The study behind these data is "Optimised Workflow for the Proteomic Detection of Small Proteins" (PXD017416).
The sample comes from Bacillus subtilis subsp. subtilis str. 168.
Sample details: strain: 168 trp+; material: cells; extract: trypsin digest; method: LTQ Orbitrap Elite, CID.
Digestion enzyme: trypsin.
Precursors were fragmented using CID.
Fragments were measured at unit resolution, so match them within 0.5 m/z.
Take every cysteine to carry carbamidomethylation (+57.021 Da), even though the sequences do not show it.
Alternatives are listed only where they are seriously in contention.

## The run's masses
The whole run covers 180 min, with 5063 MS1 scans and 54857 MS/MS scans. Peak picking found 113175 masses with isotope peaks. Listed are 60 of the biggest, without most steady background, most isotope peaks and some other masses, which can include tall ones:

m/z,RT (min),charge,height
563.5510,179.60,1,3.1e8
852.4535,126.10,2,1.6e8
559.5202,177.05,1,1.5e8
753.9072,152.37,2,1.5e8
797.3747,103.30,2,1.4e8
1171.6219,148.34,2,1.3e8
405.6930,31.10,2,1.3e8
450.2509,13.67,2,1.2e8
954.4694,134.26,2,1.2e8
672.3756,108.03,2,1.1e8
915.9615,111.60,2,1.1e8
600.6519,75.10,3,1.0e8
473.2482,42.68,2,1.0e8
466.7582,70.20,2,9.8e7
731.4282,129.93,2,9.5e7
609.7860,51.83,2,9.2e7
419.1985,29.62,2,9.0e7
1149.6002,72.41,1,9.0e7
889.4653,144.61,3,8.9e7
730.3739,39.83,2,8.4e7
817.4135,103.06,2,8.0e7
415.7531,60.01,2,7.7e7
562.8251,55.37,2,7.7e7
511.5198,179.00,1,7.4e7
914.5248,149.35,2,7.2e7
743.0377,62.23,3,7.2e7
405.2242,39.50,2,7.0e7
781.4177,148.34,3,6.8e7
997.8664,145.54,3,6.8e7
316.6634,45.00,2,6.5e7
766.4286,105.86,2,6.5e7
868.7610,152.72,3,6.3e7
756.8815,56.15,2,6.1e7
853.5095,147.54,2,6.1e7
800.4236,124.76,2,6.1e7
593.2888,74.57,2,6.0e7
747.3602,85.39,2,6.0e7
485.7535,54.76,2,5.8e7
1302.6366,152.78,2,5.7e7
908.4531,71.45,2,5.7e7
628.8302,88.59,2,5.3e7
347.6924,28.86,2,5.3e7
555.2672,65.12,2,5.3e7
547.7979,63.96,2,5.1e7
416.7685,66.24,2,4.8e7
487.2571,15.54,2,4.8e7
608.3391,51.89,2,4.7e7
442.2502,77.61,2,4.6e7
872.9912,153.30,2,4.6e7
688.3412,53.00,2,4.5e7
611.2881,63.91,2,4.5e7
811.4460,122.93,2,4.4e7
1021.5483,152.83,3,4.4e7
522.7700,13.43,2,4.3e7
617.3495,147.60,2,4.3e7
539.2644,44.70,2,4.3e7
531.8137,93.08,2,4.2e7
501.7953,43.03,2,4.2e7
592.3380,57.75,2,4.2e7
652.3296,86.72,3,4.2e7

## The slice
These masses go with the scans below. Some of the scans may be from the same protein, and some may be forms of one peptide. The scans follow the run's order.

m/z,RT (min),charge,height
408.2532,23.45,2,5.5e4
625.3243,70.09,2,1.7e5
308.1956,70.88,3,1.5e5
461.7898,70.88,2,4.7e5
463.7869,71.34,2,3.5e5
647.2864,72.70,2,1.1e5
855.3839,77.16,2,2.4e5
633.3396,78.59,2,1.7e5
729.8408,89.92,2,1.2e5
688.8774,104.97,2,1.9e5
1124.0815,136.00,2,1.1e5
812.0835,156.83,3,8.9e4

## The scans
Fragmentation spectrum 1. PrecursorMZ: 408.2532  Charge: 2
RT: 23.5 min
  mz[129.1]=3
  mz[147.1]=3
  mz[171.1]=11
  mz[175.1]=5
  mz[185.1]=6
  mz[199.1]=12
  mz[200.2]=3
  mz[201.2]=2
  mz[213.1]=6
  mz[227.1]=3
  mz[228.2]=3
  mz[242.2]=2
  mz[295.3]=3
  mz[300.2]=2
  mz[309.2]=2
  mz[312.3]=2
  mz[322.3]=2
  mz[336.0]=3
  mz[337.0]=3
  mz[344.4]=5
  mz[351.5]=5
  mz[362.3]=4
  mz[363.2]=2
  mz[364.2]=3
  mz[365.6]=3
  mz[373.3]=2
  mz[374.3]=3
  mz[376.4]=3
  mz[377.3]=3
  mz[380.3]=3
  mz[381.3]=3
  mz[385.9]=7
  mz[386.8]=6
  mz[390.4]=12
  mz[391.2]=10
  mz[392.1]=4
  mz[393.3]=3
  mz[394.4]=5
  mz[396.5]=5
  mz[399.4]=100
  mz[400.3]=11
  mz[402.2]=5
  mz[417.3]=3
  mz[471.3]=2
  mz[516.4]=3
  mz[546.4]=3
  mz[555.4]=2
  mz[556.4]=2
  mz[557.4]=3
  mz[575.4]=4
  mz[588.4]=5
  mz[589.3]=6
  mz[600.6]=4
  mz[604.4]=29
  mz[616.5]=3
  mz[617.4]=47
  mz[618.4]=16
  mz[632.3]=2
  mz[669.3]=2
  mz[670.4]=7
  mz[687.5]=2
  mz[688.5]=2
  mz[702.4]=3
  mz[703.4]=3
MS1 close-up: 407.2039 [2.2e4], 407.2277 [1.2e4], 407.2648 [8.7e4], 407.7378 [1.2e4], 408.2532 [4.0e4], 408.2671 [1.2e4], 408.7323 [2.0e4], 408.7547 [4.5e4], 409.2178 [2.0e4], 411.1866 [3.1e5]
Leading candidate: VVTVGVNK - 95%
Fragment assignments:
147.1,y1
417.3,y4
516.4,y5
617.4,y6
199.1,b2
300.2,b3
555.4,b6
669.3,b7
381.3,b4-H2O
171.1,a2
399.4,parent-H2O²⁺
618.4,y6+i

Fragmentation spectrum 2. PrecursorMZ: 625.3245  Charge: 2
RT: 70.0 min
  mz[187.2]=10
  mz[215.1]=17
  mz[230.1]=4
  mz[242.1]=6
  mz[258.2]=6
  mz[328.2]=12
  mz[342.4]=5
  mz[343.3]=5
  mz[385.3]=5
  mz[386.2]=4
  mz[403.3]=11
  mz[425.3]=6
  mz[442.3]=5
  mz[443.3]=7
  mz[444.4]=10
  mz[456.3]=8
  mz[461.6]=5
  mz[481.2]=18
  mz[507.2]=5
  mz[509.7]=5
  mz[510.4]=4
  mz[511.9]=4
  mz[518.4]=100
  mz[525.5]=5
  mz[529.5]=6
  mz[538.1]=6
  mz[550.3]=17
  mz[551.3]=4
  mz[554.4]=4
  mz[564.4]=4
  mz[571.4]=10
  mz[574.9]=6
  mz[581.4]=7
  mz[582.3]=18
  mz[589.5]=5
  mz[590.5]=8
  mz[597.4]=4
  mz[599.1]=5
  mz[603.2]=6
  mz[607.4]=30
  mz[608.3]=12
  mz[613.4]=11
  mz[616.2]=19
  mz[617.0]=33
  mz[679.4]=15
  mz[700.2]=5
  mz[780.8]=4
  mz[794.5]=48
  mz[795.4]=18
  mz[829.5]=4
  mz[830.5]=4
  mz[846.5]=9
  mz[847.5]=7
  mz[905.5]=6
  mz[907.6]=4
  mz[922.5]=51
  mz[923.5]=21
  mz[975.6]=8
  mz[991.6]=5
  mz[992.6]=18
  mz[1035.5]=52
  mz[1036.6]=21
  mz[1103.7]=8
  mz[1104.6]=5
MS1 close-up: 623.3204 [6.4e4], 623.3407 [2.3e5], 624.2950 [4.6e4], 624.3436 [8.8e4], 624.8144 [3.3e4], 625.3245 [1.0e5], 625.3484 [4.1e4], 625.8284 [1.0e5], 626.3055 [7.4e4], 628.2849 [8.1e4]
Leading candidate: TLLQDEFQQK - 99%
Fragment assignments:
403.3,y3
550.3,y4
679.4,y5
794.5,y6
922.5,y7
1035.5,y8
518.4,y8²⁺
574.9,y9²⁺
215.1,b2
328.2,b3
456.3,b4
571.4,b5
847.5,b7
975.6,b8
1103.7,b9
258.2,y2-NH3
385.3,y3-H2O
905.5,y7-NH3
554.4,b5-NH3
829.5,b7-H2O
187.2,a2
616.2,parent-H2O²⁺
551.3,y4+i
795.4,y6+i
923.5,y7+i
1036.6,y8+i
1104.6,b9+i

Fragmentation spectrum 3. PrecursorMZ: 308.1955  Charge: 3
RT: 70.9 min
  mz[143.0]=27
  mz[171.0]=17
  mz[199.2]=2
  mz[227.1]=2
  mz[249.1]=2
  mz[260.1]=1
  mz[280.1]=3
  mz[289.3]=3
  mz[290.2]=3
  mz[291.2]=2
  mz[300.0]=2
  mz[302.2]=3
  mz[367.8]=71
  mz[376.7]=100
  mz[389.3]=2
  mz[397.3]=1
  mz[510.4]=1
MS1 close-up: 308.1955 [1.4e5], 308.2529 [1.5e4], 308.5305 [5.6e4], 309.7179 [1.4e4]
Leading candidate: GIELLHLK - 99%
Fragment assignments:
510.4,y4
376.7,y6²⁺
289.3,y7³⁺
171.0,b2
300.0,b3
367.8,y6-H2O²⁺
143.0,a2
302.2,parent-H2O³⁺

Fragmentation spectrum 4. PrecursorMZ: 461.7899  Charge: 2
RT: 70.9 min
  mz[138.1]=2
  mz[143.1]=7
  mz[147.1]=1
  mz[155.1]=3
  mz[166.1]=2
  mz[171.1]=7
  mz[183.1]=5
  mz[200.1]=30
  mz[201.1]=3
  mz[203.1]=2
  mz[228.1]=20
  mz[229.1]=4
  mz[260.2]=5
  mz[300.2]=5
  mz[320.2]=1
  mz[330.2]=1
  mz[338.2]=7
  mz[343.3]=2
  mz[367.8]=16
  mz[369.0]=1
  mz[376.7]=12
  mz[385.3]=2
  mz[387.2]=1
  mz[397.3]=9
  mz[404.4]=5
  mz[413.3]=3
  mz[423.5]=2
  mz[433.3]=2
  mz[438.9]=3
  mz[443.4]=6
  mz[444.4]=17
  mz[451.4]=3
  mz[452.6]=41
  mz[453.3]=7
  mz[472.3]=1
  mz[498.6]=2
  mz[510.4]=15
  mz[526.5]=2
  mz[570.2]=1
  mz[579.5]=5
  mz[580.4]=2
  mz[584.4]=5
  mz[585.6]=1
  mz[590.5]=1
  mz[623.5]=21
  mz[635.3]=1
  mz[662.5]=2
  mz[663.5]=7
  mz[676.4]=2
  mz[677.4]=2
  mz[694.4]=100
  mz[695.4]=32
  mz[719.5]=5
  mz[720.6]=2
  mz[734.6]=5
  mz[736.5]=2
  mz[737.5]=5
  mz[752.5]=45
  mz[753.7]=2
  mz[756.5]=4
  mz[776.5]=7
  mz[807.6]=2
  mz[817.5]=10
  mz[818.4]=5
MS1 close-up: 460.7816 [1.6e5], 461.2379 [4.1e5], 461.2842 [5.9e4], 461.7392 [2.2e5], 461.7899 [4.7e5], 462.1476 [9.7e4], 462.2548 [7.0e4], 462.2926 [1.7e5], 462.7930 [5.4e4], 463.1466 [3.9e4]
The same neutral mass as scan 3, in a different charge state and at about the same time. The peaks in common include that scan's b2, b3, y4 and y6²⁺.
Leading candidate: GIELLHLK - 99%
Fragment assignments:
260.2,y2
397.3,y3
510.4,y4
623.5,y5
752.5,y6
376.7,y6²⁺
433.3,y7²⁺
171.1,b2
300.2,b3
413.3,b4
663.5,b6
776.5,b7
367.8,y6-H2O²⁺
143.1,a2
452.6,parent-H2O²⁺
753.7,y6+i

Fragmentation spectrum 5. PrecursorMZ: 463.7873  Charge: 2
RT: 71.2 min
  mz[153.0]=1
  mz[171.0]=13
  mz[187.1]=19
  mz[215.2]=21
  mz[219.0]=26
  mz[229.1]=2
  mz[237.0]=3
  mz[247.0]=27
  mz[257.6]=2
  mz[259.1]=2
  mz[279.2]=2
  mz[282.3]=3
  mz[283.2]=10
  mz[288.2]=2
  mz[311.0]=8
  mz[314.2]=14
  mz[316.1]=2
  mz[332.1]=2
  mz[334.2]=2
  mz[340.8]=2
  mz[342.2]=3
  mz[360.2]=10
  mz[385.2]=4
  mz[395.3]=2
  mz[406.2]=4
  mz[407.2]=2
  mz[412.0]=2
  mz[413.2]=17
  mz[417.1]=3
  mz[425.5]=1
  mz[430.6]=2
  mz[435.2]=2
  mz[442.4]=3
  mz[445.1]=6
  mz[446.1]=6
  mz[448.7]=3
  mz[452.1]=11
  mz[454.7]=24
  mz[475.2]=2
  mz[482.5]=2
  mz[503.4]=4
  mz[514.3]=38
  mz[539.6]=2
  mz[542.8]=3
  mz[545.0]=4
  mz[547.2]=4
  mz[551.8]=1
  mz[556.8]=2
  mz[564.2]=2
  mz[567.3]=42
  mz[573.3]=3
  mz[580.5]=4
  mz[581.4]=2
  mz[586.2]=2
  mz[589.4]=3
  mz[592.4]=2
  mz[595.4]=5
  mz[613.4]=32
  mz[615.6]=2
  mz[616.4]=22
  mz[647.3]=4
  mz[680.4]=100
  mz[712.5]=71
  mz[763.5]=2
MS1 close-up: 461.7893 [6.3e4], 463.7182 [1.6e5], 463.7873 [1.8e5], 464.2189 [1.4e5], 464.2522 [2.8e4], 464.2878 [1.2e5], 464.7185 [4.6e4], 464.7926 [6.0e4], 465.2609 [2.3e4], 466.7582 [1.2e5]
Leading candidate: TLVVPEIR - 99%
Fragment assignments:
288.2,y2
514.3,y4
613.4,y5
712.5,y6
215.2,b2
314.2,b3
413.2,b4
595.4,y5-H2O
395.3,b4-H2O
187.1,a2
454.7,parent-H2O²⁺

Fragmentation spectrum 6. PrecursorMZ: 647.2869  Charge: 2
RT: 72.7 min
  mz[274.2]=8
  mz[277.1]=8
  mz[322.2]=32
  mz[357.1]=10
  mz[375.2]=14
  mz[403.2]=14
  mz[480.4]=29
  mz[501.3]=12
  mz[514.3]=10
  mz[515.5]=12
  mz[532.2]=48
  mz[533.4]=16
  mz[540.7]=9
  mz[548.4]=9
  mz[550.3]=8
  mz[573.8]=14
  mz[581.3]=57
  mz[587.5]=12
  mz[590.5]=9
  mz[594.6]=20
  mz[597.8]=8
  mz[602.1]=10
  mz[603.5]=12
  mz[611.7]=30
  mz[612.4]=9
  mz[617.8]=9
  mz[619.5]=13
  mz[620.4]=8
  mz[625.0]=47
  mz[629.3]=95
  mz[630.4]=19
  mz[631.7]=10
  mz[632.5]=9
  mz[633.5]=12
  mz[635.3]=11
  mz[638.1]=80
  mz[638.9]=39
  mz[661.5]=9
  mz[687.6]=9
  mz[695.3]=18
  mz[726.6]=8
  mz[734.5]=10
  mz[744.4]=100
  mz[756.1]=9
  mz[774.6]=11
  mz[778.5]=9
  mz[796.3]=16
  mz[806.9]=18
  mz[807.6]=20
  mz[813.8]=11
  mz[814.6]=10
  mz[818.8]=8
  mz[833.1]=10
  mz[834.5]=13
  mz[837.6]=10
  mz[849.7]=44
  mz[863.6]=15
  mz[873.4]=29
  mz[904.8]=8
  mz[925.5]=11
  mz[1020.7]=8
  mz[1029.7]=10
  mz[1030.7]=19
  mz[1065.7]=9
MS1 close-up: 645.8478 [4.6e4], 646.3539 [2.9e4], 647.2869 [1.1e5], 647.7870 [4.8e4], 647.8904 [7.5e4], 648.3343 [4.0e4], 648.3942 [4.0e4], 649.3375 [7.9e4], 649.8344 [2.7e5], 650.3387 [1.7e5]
Leading candidate: EGSFEYTFEGK - 99%
Fragment assignments:
480.4,y4
581.3,y5
744.4,y6
873.4,y7
1020.7,y8
274.2,b3
550.3,b5
403.2,b4-H2O
532.2,b5-H2O
695.3,b6-H2O
796.3,b7-H2O
638.1,parent-H2O²⁺
533.4,b5-H2O+i

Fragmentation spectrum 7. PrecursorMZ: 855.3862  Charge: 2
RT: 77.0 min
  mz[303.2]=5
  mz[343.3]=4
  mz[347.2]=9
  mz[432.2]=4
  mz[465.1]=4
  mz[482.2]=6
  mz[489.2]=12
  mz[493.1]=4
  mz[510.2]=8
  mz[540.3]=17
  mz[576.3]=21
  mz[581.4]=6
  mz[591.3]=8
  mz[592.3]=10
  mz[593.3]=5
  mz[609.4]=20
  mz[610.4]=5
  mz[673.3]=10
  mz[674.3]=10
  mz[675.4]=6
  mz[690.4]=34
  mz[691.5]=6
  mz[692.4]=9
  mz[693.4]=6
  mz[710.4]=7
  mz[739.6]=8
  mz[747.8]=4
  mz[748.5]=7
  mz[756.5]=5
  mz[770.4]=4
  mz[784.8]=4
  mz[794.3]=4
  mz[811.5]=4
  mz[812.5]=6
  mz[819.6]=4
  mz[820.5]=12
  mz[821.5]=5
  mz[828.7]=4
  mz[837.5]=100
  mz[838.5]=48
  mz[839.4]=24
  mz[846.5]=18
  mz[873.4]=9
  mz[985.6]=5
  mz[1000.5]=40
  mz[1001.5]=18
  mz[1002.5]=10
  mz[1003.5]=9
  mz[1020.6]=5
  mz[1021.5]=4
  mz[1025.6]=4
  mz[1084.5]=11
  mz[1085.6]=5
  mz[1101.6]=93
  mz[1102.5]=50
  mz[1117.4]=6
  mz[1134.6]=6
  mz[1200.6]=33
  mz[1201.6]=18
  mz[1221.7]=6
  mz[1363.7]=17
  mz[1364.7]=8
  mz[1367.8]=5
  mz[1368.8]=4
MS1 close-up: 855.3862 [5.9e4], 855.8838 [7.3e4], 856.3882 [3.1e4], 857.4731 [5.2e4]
Leading candidate: TNMYVTYFNSGEQR - 99%
Fragment assignments:
303.2,y2
432.2,y3
489.2,y4
576.3,y5
690.4,y6
837.5,y7
1000.5,y8
1101.6,y9
1200.6,y10
1363.7,y11
347.2,b3
510.2,b4
609.4,b5
710.4,b6
873.4,b7
1020.6,b8
1134.6,b9
1221.7,b10
1084.5,y9-NH3
493.1,b4-NH3
591.3,b5-H2O
592.3,b5-NH3
692.4,b6-H2O
1117.4,b9-NH3
482.2,a4
581.4,a5
673.3,y6-NH3 or y11-H2O²⁺
846.5,parent-H2O²⁺
593.3,b5-NH3+i
610.4,b5+i
691.5,y6+i
838.5,y7+i
1001.5,y8+i
1021.5,b8+i
1085.6,y9-NH3+i
1102.5,y9+i
1201.6,y10+i
1364.7,y11+i

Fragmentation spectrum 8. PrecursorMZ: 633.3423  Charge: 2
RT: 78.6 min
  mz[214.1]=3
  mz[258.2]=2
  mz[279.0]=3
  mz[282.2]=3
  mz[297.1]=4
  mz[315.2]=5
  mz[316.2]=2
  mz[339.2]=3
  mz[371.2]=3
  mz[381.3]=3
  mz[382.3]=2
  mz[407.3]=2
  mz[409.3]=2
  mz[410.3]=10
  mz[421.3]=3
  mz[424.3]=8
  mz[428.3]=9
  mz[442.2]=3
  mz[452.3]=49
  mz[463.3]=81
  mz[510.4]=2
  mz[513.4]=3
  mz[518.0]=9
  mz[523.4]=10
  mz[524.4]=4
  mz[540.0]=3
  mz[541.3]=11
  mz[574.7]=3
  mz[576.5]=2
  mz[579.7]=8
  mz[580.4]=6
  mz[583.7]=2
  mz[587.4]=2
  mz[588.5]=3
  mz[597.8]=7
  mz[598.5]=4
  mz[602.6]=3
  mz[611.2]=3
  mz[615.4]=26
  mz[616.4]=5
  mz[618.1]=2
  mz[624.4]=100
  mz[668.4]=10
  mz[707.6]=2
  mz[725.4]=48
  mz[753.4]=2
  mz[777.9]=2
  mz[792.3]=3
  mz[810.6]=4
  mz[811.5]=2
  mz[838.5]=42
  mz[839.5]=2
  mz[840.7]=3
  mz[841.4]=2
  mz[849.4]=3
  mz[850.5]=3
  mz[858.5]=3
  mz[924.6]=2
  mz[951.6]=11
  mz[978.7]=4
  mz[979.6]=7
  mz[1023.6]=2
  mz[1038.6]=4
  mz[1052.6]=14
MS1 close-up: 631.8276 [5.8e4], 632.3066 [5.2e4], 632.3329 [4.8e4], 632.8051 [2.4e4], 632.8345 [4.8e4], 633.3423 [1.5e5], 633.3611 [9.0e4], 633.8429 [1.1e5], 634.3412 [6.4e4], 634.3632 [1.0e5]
Leading candidate: VNTILGGTDFTK - 99%
Fragment assignments:
510.4,y4
668.4,y6
725.4,y7
838.5,y8
951.6,y9
1052.6,y10
315.2,b3
428.3,b4
541.3,b5
598.5,b6
518.0,y10-H2O²⁺
410.3,b4-H2O
523.4,b5-H2O
513.4,a5
624.4,parent-H2O²⁺
839.5,y8+i

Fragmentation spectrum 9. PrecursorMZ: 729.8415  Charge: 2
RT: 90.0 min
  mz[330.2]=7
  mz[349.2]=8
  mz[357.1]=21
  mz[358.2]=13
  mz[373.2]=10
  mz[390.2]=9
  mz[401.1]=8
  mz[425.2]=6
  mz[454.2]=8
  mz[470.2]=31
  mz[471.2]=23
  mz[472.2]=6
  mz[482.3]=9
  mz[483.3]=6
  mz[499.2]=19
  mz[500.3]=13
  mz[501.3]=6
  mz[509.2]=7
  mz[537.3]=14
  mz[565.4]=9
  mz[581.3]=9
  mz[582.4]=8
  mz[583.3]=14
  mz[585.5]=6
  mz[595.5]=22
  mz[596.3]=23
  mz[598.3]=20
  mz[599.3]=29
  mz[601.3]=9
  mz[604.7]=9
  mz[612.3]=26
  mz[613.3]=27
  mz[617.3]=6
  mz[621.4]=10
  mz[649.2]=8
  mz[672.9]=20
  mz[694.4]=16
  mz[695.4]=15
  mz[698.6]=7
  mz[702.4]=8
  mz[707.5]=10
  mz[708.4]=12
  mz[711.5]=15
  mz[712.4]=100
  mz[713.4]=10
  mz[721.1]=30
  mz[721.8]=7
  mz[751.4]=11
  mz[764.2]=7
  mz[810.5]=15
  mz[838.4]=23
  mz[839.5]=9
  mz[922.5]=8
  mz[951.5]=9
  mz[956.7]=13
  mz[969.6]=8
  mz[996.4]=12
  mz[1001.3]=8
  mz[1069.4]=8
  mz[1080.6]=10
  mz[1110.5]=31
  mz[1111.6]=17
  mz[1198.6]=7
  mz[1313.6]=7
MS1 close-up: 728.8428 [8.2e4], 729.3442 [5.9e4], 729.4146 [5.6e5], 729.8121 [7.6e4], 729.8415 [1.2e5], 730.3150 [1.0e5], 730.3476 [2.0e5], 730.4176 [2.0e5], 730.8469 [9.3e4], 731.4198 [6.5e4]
Leading candidate: SYQELSDVFDQK - 99%
Fragment assignments:
390.2,y3
537.3,y4
751.4,y6
838.4,y7
951.5,y8
1080.6,y9
604.7,y10²⁺
621.4,b5
708.4,b6
922.5,b8
1069.4,b9
373.2,y3-NH3
721.1,parent-H2O²⁺
839.5,y7+i

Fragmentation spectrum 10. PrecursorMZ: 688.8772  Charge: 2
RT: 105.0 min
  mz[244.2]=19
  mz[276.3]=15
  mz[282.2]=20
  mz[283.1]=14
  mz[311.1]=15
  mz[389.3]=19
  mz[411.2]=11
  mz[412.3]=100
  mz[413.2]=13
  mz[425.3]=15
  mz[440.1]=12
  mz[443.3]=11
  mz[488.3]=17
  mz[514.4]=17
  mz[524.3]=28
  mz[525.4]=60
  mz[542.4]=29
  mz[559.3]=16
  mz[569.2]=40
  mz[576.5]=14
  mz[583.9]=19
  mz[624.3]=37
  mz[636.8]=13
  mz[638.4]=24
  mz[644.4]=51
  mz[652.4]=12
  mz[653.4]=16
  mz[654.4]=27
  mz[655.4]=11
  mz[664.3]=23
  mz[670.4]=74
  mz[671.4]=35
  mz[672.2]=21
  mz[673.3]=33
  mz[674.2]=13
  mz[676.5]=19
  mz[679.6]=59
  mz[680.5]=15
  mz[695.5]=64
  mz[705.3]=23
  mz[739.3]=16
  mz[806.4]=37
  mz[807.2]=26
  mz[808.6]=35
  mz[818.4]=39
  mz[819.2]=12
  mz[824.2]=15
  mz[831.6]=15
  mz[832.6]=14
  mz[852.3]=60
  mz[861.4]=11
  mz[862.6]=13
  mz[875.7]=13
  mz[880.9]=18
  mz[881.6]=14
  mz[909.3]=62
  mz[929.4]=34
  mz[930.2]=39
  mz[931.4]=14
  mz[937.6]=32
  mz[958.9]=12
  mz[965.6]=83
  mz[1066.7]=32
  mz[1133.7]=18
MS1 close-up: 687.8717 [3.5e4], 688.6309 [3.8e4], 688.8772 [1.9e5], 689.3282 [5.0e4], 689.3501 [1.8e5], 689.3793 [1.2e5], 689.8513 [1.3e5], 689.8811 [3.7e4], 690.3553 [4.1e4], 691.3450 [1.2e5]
Leading candidate: FYEEIGLIPAPK - 99%
Fragment assignments:
244.2,y2
412.3,y4
525.4,y5
638.4,y6
695.5,y7
808.6,y8
937.6,y9
1066.7,y10
311.1,b2
440.1,b3
569.2,b4
739.3,b6
852.3,b7
965.6,b8
1133.7,b10
664.3,b5-H2O
654.4,a5
679.6,parent-H2O²⁺
413.2,y4+i

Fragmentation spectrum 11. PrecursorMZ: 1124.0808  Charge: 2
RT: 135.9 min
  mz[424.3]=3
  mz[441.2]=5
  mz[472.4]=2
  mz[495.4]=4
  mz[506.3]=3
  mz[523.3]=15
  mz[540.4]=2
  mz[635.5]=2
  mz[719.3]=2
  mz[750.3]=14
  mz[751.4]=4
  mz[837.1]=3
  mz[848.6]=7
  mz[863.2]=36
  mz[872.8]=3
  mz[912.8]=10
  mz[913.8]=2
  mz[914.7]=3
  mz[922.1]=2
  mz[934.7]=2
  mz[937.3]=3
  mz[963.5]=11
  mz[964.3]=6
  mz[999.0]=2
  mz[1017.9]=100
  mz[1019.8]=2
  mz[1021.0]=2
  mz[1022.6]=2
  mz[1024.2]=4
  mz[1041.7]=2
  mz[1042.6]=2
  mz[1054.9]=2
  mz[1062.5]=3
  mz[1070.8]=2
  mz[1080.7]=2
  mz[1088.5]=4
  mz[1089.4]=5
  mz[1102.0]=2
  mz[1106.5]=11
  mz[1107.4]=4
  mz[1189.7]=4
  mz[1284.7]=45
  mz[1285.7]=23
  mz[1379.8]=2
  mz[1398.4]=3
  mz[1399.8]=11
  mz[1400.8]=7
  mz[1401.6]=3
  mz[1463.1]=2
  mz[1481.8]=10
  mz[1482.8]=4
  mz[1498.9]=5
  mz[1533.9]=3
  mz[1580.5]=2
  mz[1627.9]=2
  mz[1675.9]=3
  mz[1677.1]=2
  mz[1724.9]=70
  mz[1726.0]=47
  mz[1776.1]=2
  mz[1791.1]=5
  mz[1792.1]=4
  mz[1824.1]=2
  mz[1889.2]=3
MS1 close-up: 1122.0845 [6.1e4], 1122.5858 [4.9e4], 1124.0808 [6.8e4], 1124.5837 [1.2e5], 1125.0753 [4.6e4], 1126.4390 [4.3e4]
Leading candidate: NVPIVPEVDPPEELFNVDPK - 99%
Fragment assignments:
1284.7,y11
1399.8,y12
1498.9,y13
750.3,y13²⁺
1627.9,y14
1724.9,y15
863.2,y15²⁺
1824.1,y16
912.8,y16²⁺
1017.9,y18²⁺
424.3,b4
523.3,b5
848.6,b8
963.5,b9
1675.9,b15
441.2,y4-NH3
1481.8,y13-NH3
506.3,b5-NH3
1042.6,b10-H2O
495.4,a5
1285.7,y11+i
1400.8,y12+i
1482.8,y13-NH3+i
1677.1,b15+i
1726.0,y15+i

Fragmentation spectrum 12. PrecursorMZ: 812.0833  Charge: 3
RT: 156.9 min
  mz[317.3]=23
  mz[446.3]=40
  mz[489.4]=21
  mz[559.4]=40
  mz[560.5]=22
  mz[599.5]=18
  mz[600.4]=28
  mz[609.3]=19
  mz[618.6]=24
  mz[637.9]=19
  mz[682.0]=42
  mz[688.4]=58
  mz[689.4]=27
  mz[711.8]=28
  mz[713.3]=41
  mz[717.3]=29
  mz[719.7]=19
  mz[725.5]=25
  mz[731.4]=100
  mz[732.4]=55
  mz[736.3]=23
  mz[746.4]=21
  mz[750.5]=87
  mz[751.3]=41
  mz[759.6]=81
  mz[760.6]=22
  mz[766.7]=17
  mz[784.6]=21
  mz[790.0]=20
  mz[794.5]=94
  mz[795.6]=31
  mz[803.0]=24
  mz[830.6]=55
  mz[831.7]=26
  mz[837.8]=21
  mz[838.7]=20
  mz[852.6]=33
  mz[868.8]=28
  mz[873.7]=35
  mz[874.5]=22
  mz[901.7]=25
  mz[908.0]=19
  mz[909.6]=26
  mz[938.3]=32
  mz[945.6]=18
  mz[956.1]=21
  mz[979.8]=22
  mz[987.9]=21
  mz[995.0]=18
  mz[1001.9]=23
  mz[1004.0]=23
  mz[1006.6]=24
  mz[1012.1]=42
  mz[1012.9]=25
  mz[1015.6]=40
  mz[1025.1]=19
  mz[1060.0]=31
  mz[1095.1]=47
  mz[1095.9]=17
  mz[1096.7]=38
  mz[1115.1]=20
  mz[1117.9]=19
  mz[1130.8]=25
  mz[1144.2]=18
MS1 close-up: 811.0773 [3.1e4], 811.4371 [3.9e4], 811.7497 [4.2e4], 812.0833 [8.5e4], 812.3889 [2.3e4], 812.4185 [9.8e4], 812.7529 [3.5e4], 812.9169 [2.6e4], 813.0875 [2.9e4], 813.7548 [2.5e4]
Leading candidate: ELPDYLPLMLEFAAAAEIEAAR isolated at M+1 - 99%
Fragment assignments:
317.3,y3
446.3,y4
559.4,y5
688.4,y6
759.6,y7
830.6,y8
901.7,y9
873.7,b16²⁺
938.3,b17²⁺
600.4,b5-H2O
731.4,b6 or b12²⁺
689.4,y6+i
760.6,y7+i
831.7,y8+i

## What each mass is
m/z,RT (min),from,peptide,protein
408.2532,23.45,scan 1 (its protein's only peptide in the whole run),VVTVGVNK,yoaZ (rests on one peptide)
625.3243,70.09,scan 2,TLLQDEFQQK,licR
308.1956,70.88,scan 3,GIELLHLK,narJ
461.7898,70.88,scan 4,GIELLHLK,narJ
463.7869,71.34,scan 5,TLVVPEIR,yqfL
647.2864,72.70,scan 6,EGSFEYTFEGK,tlpB
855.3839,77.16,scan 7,TNMYVTYFNSGEQR,narJ
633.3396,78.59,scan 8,VNTILGGTDFTK,licR
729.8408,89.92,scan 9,SYQELSDVFDQK,licR
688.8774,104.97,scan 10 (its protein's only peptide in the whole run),FYEEIGLIPAPK,yfmP (rests on one peptide)
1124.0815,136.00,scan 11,NVPIVPEVDPPEELFNVDPK,yqfL
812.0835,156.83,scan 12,ELPDYLPLMLEFAAAAEIEAAR isolated at M+1,narJ

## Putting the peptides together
- Scans 2, 8 and 9: 3 peptides of Probable licABCH operon regulator (licR, P46321). These scans cover residues 74-83, 474-485 and 627-638 of its 641 residues.
- Scans 3, 4, 7 and 12: 3 peptides of Probable nitrate reductase molybdenum cofactor assembly chaperone NarJ (narJ, P42178). These scans cover residues 76-89, 92-99 and 113-134 of its 184 residues.
- Scans 5 and 11: 2 peptides of Putative pyruvate, phosphate dikinase regulatory protein (yqfL, P54470). These scans cover residues 66-73 and 173-192 of its 270 residues.